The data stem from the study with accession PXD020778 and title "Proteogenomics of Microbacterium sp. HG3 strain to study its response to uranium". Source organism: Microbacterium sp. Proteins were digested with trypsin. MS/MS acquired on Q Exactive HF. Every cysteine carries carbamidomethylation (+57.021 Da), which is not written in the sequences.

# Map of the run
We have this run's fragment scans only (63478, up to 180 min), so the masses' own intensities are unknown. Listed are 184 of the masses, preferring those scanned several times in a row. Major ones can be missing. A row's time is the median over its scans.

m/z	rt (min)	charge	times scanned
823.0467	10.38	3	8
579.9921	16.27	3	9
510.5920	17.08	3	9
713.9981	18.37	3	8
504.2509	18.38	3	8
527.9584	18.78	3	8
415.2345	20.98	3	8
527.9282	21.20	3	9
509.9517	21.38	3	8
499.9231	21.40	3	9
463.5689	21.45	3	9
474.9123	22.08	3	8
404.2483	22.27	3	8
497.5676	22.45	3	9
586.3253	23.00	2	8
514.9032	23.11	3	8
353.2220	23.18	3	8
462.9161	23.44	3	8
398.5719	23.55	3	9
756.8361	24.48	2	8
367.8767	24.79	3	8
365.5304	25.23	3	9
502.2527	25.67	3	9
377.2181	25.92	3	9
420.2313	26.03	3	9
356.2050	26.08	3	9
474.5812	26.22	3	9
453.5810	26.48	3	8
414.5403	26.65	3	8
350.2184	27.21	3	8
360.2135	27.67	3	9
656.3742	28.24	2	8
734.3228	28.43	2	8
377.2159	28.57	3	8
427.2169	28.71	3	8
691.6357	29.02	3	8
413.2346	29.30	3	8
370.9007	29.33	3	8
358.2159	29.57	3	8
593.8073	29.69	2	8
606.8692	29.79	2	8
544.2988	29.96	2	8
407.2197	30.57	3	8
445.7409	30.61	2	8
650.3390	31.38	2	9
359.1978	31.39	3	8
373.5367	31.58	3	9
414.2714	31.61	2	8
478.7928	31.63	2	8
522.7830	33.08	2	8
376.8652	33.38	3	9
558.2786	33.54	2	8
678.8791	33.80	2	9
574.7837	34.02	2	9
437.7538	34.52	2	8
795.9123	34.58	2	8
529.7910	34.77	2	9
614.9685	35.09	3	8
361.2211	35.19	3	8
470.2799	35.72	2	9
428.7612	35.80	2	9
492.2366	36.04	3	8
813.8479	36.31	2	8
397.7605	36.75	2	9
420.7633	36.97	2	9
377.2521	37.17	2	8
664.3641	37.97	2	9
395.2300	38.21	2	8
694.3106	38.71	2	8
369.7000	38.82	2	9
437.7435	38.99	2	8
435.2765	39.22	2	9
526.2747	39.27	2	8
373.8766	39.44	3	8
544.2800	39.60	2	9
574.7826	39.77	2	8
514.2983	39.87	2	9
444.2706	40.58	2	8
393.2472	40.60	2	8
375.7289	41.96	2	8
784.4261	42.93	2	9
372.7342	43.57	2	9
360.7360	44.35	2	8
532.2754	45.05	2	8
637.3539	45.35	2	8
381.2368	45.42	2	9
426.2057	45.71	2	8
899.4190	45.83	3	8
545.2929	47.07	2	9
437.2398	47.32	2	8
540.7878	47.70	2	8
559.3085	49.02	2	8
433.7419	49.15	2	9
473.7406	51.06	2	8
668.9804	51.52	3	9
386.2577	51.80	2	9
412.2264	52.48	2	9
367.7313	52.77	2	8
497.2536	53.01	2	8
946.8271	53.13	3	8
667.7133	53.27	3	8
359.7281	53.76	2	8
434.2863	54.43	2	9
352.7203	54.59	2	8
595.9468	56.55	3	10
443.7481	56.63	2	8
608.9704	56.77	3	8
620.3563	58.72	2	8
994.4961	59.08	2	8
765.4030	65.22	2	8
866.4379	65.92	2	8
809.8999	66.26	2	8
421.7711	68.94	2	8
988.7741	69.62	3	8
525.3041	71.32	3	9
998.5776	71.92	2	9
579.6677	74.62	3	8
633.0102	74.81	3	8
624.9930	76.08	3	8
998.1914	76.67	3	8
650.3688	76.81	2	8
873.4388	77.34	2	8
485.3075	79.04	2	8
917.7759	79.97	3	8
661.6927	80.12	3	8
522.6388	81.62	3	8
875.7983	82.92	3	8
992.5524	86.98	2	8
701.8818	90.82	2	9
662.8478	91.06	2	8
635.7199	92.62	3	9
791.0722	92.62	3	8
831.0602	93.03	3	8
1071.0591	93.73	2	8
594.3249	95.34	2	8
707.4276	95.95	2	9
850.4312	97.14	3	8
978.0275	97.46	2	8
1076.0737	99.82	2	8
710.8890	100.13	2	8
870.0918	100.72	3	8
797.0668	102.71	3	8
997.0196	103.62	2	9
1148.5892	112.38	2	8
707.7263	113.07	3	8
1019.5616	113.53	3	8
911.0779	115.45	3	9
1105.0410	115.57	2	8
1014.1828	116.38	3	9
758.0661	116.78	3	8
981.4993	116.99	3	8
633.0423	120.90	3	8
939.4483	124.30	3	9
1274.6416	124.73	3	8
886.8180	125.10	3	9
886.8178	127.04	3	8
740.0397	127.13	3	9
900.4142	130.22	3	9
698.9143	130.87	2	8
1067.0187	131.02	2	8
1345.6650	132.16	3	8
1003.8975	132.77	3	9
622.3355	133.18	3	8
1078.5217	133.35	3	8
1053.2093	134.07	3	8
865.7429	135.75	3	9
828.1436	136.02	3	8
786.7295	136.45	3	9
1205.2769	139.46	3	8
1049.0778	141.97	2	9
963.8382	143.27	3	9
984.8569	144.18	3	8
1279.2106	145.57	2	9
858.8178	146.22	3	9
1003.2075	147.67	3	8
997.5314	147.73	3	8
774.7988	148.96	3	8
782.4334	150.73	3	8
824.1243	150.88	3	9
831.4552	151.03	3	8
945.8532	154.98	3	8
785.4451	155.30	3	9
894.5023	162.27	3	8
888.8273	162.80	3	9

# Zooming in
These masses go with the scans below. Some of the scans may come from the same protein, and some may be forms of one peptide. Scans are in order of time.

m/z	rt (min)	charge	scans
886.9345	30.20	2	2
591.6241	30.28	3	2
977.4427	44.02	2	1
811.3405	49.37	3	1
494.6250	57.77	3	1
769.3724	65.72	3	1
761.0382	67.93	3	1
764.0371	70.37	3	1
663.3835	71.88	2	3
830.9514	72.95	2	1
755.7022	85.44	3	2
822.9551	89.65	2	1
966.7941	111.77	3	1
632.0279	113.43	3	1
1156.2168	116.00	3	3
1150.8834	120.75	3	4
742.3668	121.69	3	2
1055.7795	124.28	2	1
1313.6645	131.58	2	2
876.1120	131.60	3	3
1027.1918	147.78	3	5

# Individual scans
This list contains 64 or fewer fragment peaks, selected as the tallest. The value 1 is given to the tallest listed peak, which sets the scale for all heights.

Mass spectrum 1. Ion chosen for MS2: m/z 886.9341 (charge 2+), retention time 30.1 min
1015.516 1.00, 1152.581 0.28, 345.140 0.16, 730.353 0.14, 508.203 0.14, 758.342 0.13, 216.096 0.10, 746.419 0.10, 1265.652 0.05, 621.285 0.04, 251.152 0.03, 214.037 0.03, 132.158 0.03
Plausible peptides:
1. TNEYLHPGDVAAQTTR (confidence 90%)
Annotated peaks: y7 (746.419); y10 (1015.516); y11 (1152.581); y12 (1265.652); b2 (216.096); b3 (345.140); b4 (508.203); b5 (621.285); b6 (758.342); a6 (730.353); internal LH (251.152)

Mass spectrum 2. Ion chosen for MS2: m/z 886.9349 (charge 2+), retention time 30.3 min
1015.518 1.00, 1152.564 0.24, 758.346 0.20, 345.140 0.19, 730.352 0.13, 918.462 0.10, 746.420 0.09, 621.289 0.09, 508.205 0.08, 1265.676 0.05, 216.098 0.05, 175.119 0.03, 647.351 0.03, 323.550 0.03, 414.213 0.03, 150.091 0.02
The same precursor as scan 1 and at about the same time. Recurring here: that scan's b3, b4, b5, b6, y7, y10, y11 and y12.
Plausible peptides:
1. TNEYLHPGDVAAQTTR (confidence 99%)
Annotated peaks: y1 (175.119); y6 (647.351); y7 (746.420); y9 (918.462); y10 (1015.518); y11 (1152.564); y12 (1265.676); b2 (216.098); b3 (345.140); b4 (508.205); b5 (621.289); b6 (758.346); a6 (730.352); internal YLH (414.213)

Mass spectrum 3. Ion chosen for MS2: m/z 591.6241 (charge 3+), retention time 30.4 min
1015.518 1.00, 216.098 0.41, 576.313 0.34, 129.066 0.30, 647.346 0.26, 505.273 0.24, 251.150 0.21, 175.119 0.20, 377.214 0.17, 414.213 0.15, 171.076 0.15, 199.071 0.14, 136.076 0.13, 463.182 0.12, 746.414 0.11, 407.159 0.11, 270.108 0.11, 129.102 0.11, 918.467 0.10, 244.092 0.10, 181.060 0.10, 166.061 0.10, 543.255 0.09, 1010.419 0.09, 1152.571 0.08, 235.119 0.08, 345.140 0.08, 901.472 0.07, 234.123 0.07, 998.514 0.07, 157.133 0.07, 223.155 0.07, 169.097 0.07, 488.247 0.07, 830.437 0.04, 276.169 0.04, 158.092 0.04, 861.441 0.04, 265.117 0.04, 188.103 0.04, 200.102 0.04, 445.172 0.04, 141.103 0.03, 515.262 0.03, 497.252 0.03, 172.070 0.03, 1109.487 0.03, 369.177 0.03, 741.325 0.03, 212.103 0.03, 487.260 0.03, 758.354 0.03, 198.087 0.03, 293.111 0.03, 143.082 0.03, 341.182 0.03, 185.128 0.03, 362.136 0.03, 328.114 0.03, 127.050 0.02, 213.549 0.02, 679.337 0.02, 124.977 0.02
The same neutral mass as scan 1, in a different charge state and at about the same time. Shared peaks include scan 1's b2, b3, b6, y7, y10 and y11.
Plausible peptides:
1. TNEYLHPGDVAAQTTR (confidence 99%)
Annotated peaks: y1 (175.119); y2 (276.169); y3 (377.214); y4 (505.273); y5 (576.313); y6 (647.346); y7 (746.414); y8 (861.441); y9 (918.467); y10 (1015.518); y11 (1152.571); b2 (216.098); b3 (345.140); b6 (758.354); y1-NH3 (158.092); y4-H2O (487.260); y4-NH3 (488.247); b2-H2O (198.087); b2-NH3 (199.071); b3-NH3 (328.114); b6-NH3 (741.325); b9-NH3 (1010.419); b10-NH3 (1109.487); a2 (188.103); internal AA (143.082); internal AQ (200.102); internal LH-CO (223.155); internal HP (235.119); internal NE (244.092); internal LH (251.150); internal EY-CO (265.117); internal PGD (270.108); internal EY (293.111); internal PGDV (369.177); internal NEY (407.159); internal YLH (414.213); internal EYLH (543.255); immonium Y (136.076)

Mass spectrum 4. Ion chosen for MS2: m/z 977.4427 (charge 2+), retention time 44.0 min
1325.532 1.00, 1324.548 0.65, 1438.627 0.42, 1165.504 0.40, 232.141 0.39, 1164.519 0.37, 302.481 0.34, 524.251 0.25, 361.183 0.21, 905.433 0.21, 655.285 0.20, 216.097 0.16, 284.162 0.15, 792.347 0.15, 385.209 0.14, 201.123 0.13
Plausible peptides:
1. VTTTNICGSDLHMYEGR (confidence 99%)
Annotated peaks: y2 (232.141); y3 (361.183); y4 (524.251); y5 (655.285); y6 (792.347); y7 (905.433); y10 (1164.519); y11 (1324.548); b2 (201.123); b3-H2O (284.162); b4-H2O (385.209); internal TN (216.097)

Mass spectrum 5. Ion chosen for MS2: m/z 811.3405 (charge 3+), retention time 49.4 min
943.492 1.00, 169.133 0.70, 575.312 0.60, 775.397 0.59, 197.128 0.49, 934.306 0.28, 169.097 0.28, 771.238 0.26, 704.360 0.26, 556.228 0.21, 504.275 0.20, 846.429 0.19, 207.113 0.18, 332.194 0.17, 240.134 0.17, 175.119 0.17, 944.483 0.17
Plausible peptides:
1. AYNCM[Oxidation]DYPVEDDPAAEAATNAK (confidence 90%)
Annotated peaks: y3 (332.194); y5 (504.275); y6 (575.312); y7 (704.360); y8 (775.397); y9 (846.429); y10 (943.492); b6 (771.238); b7 (934.306); a2 (207.113); internal PA (169.097); internal PV-CO (169.133); internal PV (197.128); internal PAA (240.134); internal PVEDD (556.228)

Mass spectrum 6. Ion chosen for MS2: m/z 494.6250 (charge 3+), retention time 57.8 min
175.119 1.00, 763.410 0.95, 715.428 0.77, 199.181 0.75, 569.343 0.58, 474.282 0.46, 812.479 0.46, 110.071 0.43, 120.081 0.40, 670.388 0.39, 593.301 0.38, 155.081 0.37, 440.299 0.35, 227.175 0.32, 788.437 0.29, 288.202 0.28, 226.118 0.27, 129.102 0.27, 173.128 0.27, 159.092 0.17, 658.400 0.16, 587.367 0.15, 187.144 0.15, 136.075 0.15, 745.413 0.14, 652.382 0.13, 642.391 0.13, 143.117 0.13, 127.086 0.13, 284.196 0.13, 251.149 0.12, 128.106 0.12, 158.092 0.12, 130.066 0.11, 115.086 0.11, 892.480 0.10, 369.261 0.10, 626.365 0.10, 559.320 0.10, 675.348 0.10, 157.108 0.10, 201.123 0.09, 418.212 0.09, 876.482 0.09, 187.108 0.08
Plausible peptides:
1. RIVAETPGAIWIR (confidence 99%)
Annotated peaks: y1 (175.119); y2 (288.202); y3 (474.282); y4 (587.367); y5 (658.400); y6 (715.428); y7 (812.479); b3 (369.261); b4 (440.299); b5 (569.343); b6 (670.388); y1-H2O (157.108); y1-NH3 (158.092); b2-NH3++ (127.086); b6-H2O (652.382); a6 (642.391); internal PG (155.081); internal PGA (226.118); internal IVA (284.196); immonium W (159.092)

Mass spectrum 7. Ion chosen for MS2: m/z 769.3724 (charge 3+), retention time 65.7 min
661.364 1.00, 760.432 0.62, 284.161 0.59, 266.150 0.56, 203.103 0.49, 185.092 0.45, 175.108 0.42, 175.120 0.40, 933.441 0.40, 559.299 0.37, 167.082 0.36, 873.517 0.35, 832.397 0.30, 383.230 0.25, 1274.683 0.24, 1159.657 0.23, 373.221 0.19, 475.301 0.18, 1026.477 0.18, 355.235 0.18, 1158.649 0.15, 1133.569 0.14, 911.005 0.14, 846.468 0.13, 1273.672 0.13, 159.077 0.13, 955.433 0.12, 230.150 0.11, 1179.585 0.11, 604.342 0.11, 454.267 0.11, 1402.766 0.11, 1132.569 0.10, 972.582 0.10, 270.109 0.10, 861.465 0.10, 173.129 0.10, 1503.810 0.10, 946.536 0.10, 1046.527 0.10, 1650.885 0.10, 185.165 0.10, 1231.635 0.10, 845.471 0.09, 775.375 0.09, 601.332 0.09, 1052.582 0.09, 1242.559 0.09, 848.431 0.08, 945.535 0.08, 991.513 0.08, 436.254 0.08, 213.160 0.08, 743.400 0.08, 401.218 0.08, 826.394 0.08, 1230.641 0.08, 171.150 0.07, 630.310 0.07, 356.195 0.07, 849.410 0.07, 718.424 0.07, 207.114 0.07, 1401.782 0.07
Plausible peptides:
1. IM[Oxidation]QSHAAAEAFSITGTDWPTR (confidence 90%)
Annotated peaks: y1 (175.120); y3 (373.221); y4 (559.299); y6 (775.375); y7 (832.397); y8 (933.441); y9 (1046.527); y10 (1133.569); b8 (826.394); b9 (955.433); b10 (1026.477); y3-NH3 (356.195); b12-H2O (1242.559)
Further peaks fit a co-eluting peptide: TTPSVVAFTKDGEVLVGETAKR, 3+, precursor 769.09. Ions: b2 (203.103); y4 (475.301); y5 (604.342); y6 (661.364); y7 (760.432); y8 (873.517); y9 (972.582); y11 (1158.649); y12 (1273.672); y13 (1401.782)

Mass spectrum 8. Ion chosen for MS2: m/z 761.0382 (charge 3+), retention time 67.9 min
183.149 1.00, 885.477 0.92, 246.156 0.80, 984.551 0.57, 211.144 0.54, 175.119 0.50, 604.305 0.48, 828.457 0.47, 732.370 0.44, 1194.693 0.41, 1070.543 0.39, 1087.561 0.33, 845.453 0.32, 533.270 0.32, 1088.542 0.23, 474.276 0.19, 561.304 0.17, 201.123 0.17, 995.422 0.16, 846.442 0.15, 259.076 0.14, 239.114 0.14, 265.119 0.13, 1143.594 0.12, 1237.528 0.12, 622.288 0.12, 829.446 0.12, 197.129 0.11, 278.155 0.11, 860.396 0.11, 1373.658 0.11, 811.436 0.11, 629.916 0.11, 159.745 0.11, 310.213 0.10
Plausible peptides:
1. YLNRDM[Oxidation]ADLEAQLQAATDAR (confidence 90%)
Annotated peaks: y1 (175.119); y2 (246.156); y5 (533.270); y6 (604.305); y7 (732.370); y8 (845.453); b8 (995.422); b10 (1237.528)

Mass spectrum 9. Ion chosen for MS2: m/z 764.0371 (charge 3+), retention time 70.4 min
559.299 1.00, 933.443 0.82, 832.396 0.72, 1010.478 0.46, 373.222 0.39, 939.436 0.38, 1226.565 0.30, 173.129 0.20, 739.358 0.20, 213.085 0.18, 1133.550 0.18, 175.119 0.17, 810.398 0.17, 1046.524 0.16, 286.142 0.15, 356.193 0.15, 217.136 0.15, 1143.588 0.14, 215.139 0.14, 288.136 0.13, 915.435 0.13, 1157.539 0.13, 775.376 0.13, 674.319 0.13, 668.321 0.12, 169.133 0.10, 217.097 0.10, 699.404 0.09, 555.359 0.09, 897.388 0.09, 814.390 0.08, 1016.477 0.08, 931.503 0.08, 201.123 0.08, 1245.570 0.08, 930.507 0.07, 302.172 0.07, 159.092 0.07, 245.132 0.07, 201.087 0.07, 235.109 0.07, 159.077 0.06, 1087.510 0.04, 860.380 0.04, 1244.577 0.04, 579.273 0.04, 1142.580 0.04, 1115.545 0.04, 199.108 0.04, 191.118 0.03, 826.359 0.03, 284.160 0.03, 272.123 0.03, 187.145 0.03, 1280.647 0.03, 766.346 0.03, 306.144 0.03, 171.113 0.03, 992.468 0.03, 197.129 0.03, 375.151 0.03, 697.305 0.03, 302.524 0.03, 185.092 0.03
Compared with scan 7, the neutral mass is about 16.01 Da lighter. The peaks in common include that scan's y1, y3, y4, y6, y7, y8, y9 and y10. Moved by the same mass: scan 7's b8 to 810.398, b9 to 939.436, b10 to 1010.478.
Plausible peptides:
1. IMQSHAAAEAFSITGTDWPTR (confidence 99%)
Annotated peaks: y1 (175.119); y3 (373.222); y4 (559.299); y5 (674.319); y6 (775.376); y7 (832.396); y8 (933.443); y9 (1046.524); y10 (1133.550); y11 (1280.647); b2 (245.132); b6 (668.321); b7 (739.358); b8 (810.398); b9 (939.436); b10 (1010.478); b11 (1157.539); b11++ (579.273); b12 (1244.577); y3-NH3 (356.193); y7-H2O (814.390); y8-H2O (915.435); y10-H2O (1115.545); b10-H2O (992.468); b12-H2O (1226.565); a2 (217.136); internal TG (159.077); internal PT-CO (171.113); internal SI-CO (173.129); internal IT-CO (187.145); internal IT-H2O (197.129); internal PT (199.108); internal AE (201.087); internal SI (201.123); internal IT (215.139); internal FS-H2O (217.097); internal FS (235.109); internal AAE (272.123); internal SIT-H2O (284.160); internal AFS-H2O (288.136); internal SIT (302.172); internal AFS (306.144); internal TGTD (375.151); immonium W (159.092)

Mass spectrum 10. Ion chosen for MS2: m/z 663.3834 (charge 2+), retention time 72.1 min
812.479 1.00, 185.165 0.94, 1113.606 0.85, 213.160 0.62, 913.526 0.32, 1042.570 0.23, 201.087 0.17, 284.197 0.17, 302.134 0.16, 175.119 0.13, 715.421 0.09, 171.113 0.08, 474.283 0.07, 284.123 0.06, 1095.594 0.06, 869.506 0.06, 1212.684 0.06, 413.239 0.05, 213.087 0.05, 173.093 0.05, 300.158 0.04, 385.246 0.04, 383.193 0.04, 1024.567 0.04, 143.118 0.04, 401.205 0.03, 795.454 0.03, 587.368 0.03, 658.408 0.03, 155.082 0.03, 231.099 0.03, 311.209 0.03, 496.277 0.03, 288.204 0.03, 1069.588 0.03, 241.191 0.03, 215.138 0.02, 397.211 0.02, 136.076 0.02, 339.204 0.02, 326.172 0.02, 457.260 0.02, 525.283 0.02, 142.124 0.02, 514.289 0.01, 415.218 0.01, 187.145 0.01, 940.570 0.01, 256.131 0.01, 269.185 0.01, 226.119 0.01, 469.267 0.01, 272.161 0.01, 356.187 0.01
Compared with scan 6, this peptide measures about 156.10 Da lighter. The peaks in common include scan 6's y1, y2, y3, y4, y5, y6 and y7. Shifted by that mass: scan 6's b3 to 213.160 (b2 here), b4 to 284.197 (b3 here), b5 to 413.239 (b4 here), b6 to 514.289 (b5 here).
Plausible peptides:
1. IVAETPGAIWIR (confidence 99%)
Annotated peaks: y1 (175.119); y2 (288.204); y3 (474.283); y4 (587.368); y5 (658.408); y6 (715.421); y7 (812.479); y8 (913.526); y9 (1042.570); y10 (1113.606); y11 (1212.684); b2 (213.160); b3 (284.197); b4 (413.239); b5 (514.289); y7-NH3 (795.454); y9-H2O (1024.567); y10-H2O (1095.594); b5-H2O (496.277); a2 (185.165); a4 (385.246); internal VA-CO (143.118); internal PG (155.082); internal VA (171.113); internal AE-CO (173.093); internal AE (201.087); internal ET-H2O (213.087); internal PGA (226.119); internal ET (231.099); internal TPG (256.131); internal AET-H2O (284.123); internal VAE (300.158); internal AET (302.134); internal PGAI (339.204); internal VAET (401.205); internal PGAIW (525.283)

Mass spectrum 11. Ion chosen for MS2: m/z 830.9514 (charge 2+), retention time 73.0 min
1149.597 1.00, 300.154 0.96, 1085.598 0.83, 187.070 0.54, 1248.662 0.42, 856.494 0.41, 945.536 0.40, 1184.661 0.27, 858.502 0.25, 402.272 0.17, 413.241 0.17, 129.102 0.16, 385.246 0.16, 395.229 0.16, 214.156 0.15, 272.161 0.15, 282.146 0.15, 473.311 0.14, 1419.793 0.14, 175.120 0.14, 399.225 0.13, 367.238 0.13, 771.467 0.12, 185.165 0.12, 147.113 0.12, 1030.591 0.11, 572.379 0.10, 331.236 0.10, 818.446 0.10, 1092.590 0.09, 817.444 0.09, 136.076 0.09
Plausible peptides:
1. EGLLVGM[Oxidation]SSGAAVAAALK (confidence 99%)
Annotated peaks: y1 (147.113); y3 (331.236); y4 (402.272); y5 (473.311); y6 (572.379); y9 (771.467); y10 (858.502); y11 (945.536); y12 (1092.590); y13 (1149.597); y14 (1248.662); b2 (187.070); b3 (300.154); b4 (413.241); y1-H2O (129.102); y4-NH3 (385.246); y13-CH4SO (1085.598); y14-CH4SO (1184.661); b3-H2O (282.146); b4-H2O (395.229); a3 (272.161)

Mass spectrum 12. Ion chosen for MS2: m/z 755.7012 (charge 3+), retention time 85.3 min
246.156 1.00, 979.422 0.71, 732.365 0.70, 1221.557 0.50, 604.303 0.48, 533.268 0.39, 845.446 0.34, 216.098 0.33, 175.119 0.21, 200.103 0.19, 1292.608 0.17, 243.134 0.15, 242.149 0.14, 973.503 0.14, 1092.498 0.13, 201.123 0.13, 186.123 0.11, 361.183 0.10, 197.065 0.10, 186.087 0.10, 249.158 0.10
Compared with scan 8, this peptide measures about 16.01 Da lighter. Shared peaks include scan 8's y1, y2, y5, y6, y7 and y8. Shifted by that mass: scan 8's b8 to 979.422.
Plausible peptides:
1. YLNRDMADLEAQLQAATDAR (confidence 99%)
Annotated peaks: y1 (175.119); y2 (246.156); y3 (361.183); y5 (533.268); y6 (604.303); y7 (732.365); y8 (845.446); y9 (973.503); b8 (979.422); b9 (1092.498); b10 (1221.557); b11 (1292.608); a2 (249.158); internal AQ (200.103); internal QL (242.149); internal LE (243.134)

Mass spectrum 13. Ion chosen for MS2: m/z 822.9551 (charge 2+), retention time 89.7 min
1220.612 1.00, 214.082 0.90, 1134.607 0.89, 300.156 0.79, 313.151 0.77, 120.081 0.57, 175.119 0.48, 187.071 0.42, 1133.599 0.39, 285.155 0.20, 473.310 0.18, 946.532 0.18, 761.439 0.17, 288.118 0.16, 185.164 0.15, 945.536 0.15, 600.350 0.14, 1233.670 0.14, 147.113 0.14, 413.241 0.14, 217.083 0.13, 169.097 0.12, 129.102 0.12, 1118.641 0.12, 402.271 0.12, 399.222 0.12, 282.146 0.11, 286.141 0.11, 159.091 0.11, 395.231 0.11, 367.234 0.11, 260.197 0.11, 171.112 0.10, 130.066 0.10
Against scan 11, the neutral mass is about 15.99 Da lighter. Recurring here: scan 11's b2, b3, b4, y1, y4, y5 and y11. Shifted by that mass: that scan's y13 to 1133.599.
Plausible peptides:
1. EGLLVGMSSGAAVAAALK (confidence 99%)
Annotated peaks: y1 (147.113); y2 (260.197); y4 (402.271); y5 (473.310); y11 (945.536); y13 (1133.599); b2 (187.071); b3 (300.156); b4 (413.241); y1-H2O (129.102); b3-H2O (282.146); b4-H2O (395.231)

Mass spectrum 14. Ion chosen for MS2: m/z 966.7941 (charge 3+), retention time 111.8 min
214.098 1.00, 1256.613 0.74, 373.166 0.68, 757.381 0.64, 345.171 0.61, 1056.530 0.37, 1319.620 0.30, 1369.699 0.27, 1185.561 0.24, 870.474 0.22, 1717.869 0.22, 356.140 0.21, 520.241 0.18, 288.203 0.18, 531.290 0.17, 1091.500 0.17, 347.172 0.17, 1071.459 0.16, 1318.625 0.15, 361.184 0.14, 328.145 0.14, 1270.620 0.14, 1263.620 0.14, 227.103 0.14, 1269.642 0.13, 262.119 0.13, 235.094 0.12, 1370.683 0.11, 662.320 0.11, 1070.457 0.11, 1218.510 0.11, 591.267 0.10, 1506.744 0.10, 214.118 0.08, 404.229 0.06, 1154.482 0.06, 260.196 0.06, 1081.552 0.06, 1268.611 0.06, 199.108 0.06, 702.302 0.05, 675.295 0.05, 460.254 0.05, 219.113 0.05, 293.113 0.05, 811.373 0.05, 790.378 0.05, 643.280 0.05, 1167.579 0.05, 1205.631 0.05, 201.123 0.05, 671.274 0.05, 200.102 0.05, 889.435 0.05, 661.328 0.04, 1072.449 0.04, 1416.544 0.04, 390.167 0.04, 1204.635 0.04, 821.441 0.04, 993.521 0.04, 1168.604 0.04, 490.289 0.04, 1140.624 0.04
Plausible peptides:
1. WWFAQLSDFPNHIAEGELPEAVADR (confidence 90%)
Annotated peaks: y3 (361.184); y4 (460.254); y5 (531.290); y7 (757.381); y8 (870.474); y10 (1056.530); y11 (1185.561); y12 (1256.613); y13 (1369.699); y14 (1506.744); y16 (1717.869); y23++ (1263.620); b2 (373.166); b3 (520.241); b4 (591.267); y11-H2O (1167.579); b5-NH3 (702.302); a2 (345.171); internal PE-CO (199.108); internal AQ (200.102); internal LS (201.123); internal FA (219.113); internal PE (227.103); internal FAQ (347.172)
Further peaks fit a co-eluting peptide: GDFDHVAEQAFFNVGGISDVEEQWAK, 3+, precursor 965.78. Ions: y3 (404.229); y5 (661.328); y6 (790.378); b10 (1070.457); y9 (1091.500); y12 (1318.625)

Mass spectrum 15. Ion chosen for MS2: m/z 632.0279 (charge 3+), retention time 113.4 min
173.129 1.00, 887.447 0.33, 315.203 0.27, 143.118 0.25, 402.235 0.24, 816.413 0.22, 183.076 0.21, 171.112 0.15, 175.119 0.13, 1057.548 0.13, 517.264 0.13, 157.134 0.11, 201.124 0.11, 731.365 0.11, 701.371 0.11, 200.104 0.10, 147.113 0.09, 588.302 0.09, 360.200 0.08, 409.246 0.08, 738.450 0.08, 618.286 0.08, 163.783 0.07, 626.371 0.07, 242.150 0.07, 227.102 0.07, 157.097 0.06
Plausible peptides:
1. AQQLLALVGLADLADSPAK (confidence 99%)
Annotated peaks: y1 (147.113); y3 (315.203); y4 (402.235); y5 (517.264); y6 (588.302); y8 (816.413); y9 (887.447); y11 (1057.548); b2 (200.104); b7 (738.450); y2-NH3 (201.124); b2-NH3 (183.076); internal GL-CO (143.118); internal VG (157.097); internal GL (171.112); internal QL (242.150)

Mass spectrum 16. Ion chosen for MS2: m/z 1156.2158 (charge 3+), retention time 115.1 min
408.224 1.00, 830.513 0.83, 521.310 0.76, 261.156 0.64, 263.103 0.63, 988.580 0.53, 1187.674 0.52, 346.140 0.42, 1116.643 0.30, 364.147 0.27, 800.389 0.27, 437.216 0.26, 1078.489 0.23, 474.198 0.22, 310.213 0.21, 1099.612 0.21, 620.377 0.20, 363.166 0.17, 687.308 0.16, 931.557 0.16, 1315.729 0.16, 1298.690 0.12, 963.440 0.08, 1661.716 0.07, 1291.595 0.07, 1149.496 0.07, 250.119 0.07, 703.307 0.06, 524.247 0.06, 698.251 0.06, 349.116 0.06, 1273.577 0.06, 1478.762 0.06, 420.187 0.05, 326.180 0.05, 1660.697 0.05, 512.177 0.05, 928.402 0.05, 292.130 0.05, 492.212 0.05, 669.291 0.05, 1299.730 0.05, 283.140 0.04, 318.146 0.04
Plausible peptides:
1. DFTQPGGPQSYIYDASM[Oxidation]NYQAQGTPLVIFGGK (confidence 99%)
Annotated peaks: y3 (261.156); y4 (408.224); y5 (521.310); y6 (620.377); y8 (830.513); y9 (931.557); y10 (988.580); y11 (1116.643); y12 (1187.674); y13 (1315.729); b2 (263.103); b3 (364.147); b4 (492.212); b7 (703.307); b9 (928.402); b12 (1291.595); y11-NH3 (1099.612); y13-NH3 (1298.690); b3-H2O (346.140); b4-H2O (474.198); b12-H2O (1273.577); internal QPG (283.140); internal YQ (292.130); internal PLV (310.213); internal SM[Oxidation]N (349.116); internal YQA (363.166); internal PGGPQ (437.216); internal PGGPQS (524.247)

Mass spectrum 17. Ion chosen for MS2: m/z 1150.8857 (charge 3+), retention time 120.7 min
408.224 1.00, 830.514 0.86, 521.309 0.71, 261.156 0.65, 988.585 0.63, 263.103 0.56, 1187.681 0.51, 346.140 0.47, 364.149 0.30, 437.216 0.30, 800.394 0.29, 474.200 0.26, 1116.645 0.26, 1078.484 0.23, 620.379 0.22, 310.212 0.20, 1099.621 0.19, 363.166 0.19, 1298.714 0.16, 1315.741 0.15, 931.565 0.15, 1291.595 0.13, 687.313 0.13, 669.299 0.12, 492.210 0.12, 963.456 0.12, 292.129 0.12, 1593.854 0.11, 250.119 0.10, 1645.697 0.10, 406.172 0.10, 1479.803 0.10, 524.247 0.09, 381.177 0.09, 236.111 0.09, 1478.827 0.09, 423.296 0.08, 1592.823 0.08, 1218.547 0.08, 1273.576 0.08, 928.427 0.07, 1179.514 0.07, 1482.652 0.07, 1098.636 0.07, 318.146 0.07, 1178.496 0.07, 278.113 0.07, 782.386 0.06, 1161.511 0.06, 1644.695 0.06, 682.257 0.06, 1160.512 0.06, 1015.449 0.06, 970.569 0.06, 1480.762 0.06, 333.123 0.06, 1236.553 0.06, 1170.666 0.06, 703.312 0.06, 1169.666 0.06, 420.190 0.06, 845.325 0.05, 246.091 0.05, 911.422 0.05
Against scan 16, this peptide measures about 15.99 Da lighter. The peaks in common include that scan's y5, y6, y8, y9, y10, y11, y12 and y13.
Plausible peptides:
1. DFTQPGGPQSYIYDASMNYQAQGTPLVIFGGK (confidence 99%)
Annotated peaks: y3 (261.156); y4 (408.224); y5 (521.309); y6 (620.379); y8 (830.514); y9 (931.565); y10 (988.585); y11 (1116.645); y12 (1187.681); y13 (1315.741); b2 (263.103); b3 (364.149); b4 (492.210); b7 (703.312); b9 (928.427); b10 (1015.449); b12 (1291.595); y10-H2O (970.569); y11-H2O (1098.636); y11-NH3 (1099.621); y12-H2O (1169.666); y13-NH3 (1298.714); b3-H2O (346.140); b4-H2O (474.200); b11-H2O (1160.512); b12-H2O (1273.576); internal MN (246.091); internal NY-CO (250.119); internal NY (278.113); internal YQ (292.129); internal PLV (310.212); internal SMN (333.123); internal YQA (363.166); internal NYQ (406.172); internal PLVI (423.296); internal PGGPQ (437.216); internal PGGPQS (524.247); b11-H2O M+1 (1161.511); y12-H2O M+1 (1170.666)

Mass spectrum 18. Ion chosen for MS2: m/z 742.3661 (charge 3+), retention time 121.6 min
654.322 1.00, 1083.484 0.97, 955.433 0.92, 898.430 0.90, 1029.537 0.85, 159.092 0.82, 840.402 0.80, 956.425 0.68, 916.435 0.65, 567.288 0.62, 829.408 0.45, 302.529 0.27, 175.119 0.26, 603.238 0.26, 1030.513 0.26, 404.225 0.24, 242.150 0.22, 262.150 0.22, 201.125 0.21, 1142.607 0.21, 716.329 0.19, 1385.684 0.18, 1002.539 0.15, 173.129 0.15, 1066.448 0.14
Plausible peptides:
1. TDRDDLISLLQDWSYAASR (confidence 99%)
Annotated peaks: y1 (175.119); y2 (262.150); y4 (404.225); y5 (567.288); y6 (654.322); y7 (840.402); y8 (955.433); y9 (1083.484); b5 (603.238); b6 (716.329); b7 (829.408); b8 (916.435); b9 (1029.537); b10 (1142.607); b12 (1385.684); y9-NH3 (1066.448); b8-H2O (898.430); internal IS-CO (173.129); internal IS (201.125); internal LQ (242.150); immonium W (159.092)

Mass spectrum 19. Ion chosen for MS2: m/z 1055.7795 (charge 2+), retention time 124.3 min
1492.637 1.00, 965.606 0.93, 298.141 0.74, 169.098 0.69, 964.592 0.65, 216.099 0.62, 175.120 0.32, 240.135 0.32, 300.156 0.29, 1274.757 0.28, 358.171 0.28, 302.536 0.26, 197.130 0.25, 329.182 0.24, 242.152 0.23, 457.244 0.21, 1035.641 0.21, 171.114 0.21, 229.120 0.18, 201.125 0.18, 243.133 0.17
Plausible peptides: unknown

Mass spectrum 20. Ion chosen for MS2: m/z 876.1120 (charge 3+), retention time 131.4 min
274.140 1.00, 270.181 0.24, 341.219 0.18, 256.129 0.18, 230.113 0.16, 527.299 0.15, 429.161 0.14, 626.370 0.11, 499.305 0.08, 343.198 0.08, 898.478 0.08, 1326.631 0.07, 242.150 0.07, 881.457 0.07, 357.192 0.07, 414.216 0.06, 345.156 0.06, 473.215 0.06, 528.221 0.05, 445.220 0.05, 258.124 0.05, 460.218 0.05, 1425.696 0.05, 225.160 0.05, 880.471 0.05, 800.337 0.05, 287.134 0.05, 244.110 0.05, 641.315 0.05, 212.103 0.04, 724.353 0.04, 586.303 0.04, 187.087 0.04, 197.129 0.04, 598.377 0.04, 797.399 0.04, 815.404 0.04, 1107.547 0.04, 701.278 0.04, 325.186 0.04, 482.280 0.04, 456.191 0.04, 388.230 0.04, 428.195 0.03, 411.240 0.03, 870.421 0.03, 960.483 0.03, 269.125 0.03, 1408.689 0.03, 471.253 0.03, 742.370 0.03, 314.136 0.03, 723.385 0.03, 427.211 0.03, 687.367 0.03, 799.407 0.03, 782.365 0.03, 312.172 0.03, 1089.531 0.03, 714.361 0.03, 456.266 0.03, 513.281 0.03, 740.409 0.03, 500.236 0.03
Plausible peptides:
1. GIVAWVNGTPTDDVLTQIQTGWPAS (confidence 90%)
Annotated peaks: y3 (274.140); y4 (460.218); b3 (270.181); b4 (341.219); b5 (527.299); b6 (626.370); b7 (740.409); b9 (898.478); b13 (1326.631); b14 (1425.696); y3-H2O (256.129); b7-NH3 (723.385); b9-H2O (880.471); b9-NH3 (881.457); a5 (499.305); internal TQ-H2O (212.103); internal TQ (230.113); internal QI (242.150); internal GW (244.110); internal AW (258.124); internal QTG-H2O (269.125); internal QTG (287.134); internal PTD (314.136); internal LTQ-H2O (325.186); internal LTQ (343.198); internal TGW (345.156); internal VAW (357.192); internal PTDD (429.161); internal TQIQ (471.253); internal QTGW (473.215); internal PTDDVL (641.315)

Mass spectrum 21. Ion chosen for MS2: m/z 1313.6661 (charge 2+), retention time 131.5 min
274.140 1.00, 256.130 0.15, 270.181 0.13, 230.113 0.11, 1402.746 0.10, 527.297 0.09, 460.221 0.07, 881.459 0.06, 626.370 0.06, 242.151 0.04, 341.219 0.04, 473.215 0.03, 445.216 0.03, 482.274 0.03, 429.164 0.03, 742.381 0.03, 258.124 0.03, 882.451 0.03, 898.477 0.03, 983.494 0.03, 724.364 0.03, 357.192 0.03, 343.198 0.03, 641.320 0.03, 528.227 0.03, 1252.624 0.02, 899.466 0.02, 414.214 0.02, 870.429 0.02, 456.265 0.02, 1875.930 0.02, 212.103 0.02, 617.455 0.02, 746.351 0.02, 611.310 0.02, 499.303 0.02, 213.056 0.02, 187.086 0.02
Same neutral mass as scan 20, at another charge and at about the same time. Recurring here: that scan's b3, b4, b5, b6, b9, y3 and y4.
Plausible peptides:
1. GIVAWVNGTPTDDVLTQIQTGWPAS (confidence 90%)
Annotated peaks: y3 (274.140); y4 (460.221); y7 (746.351); b3 (270.181); b4 (341.219); b5 (527.297); b6 (626.370); b9 (898.477); y3-H2O (256.130); b9-NH3 (881.459); a5 (499.303); internal TQ-H2O (212.103); internal TQ (230.113); internal QI (242.151); internal AW (258.124); internal LTQ (343.198); internal VAW (357.192); internal PTDD (429.164); internal QTGW (473.215); internal PTDDV (528.227)

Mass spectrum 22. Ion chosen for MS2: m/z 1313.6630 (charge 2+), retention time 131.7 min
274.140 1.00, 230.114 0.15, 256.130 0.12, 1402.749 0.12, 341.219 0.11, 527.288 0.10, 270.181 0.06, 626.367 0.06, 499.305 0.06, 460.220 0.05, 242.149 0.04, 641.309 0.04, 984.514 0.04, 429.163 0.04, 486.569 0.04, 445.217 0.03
Same neutral mass as scan 20, at another charge and at about the same time. Shared peaks include that scan's b3, b4, b6, y3 and y4.
Plausible peptides:
1. GIVAWVNGTPTDDVLTQIQTGWPAS (confidence 90%)
Annotated peaks: y3 (274.140); y4 (460.220); b3 (270.181); b4 (341.219); b6 (626.367); y3-H2O (256.130); internal TQ (230.114); internal QI (242.149); internal PTDD (429.163)

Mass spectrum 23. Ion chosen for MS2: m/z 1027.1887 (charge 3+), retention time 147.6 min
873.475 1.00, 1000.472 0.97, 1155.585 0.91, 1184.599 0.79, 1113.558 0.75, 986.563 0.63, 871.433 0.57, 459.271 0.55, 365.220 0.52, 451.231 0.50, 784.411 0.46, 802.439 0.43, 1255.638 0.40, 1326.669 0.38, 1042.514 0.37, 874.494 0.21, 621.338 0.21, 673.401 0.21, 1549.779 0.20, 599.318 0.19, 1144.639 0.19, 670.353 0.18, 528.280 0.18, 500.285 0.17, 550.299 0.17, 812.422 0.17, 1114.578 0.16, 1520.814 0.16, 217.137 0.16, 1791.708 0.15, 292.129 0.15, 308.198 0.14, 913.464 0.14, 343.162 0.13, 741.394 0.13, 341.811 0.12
Plausible peptides:
1. IGEGVDASAIELPPLGYAAAAIESYAVFER (confidence 90%)
Annotated peaks: y3 (451.231); y4 (550.299); y5 (621.338); y6 (784.411); y7 (871.433); y8 (1000.472); y9 (1113.558); y10 (1184.599); y11 (1255.638); y12 (1326.669); b10 (913.464); b11 (1042.514); b12 (1155.585); internal GYA (292.129); internal LPP (308.198); internal GEGV (343.162); internal PPLG (365.220); internal PPLGY (528.280); internal PPLGYA (599.318)

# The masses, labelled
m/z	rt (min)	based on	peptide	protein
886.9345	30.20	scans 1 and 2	TNEYLHPGDVAAQTTR	-
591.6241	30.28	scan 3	TNEYLHPGDVAAQTTR	-
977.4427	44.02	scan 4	VTTTNICGSDLHMYEGR	-
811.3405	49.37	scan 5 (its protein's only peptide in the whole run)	AYNCM[Oxidation]DYPVEDDPAAEAATNAK	a variant or close relative of Alpha/beta hydrolase (A0AAD3ZZB6) (rests on one peptide)
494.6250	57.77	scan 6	RIVAETPGAIWIR	cysK
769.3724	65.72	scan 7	IM[Oxidation]QSHAAAEAFSITGTDWPTR	-
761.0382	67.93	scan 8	YLNRDM[Oxidation]ADLEAQLQAATDAR	-
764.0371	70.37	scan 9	IMQSHAAAEAFSITGTDWPTR	-
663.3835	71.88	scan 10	IVAETPGAIWIR	cysK
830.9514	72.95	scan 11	EGLLVGM[Oxidation]SSGAAVAAALK	cysK
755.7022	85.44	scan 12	YLNRDMADLEAQLQAATDAR	-
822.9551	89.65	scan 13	EGLLVGMSSGAAVAAALK	cysK
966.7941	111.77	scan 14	WWFAQLSDFPNHIAEGELPEAVADR	-
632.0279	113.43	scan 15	AQQLLALVGLADLADSPAK	-
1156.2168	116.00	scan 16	DFTQPGGPQSYIYDASM[Oxidation]NYQAQGTPLVIFGGK	-
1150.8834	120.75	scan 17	DFTQPGGPQSYIYDASMNYQAQGTPLVIFGGK	-
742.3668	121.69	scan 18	TDRDDLISLLQDWSYAASR	-
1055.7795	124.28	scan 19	not assigned	-
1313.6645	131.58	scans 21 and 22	GIVAWVNGTPTDDVLTQIQTGWPAS	-
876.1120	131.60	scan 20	GIVAWVNGTPTDDVLTQIQTGWPAS	-
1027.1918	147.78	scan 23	IGEGVDASAIELPPLGYAAAAIESYAVFER	-

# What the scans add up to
- Scans 6, 10, 11 and 13: 3 peptides of Cysteine synthase (cysK, A0AAJ5SL78, Microbacterium maritypicum). These scans cover residues 132-144 and 260-277 of its 312 residues.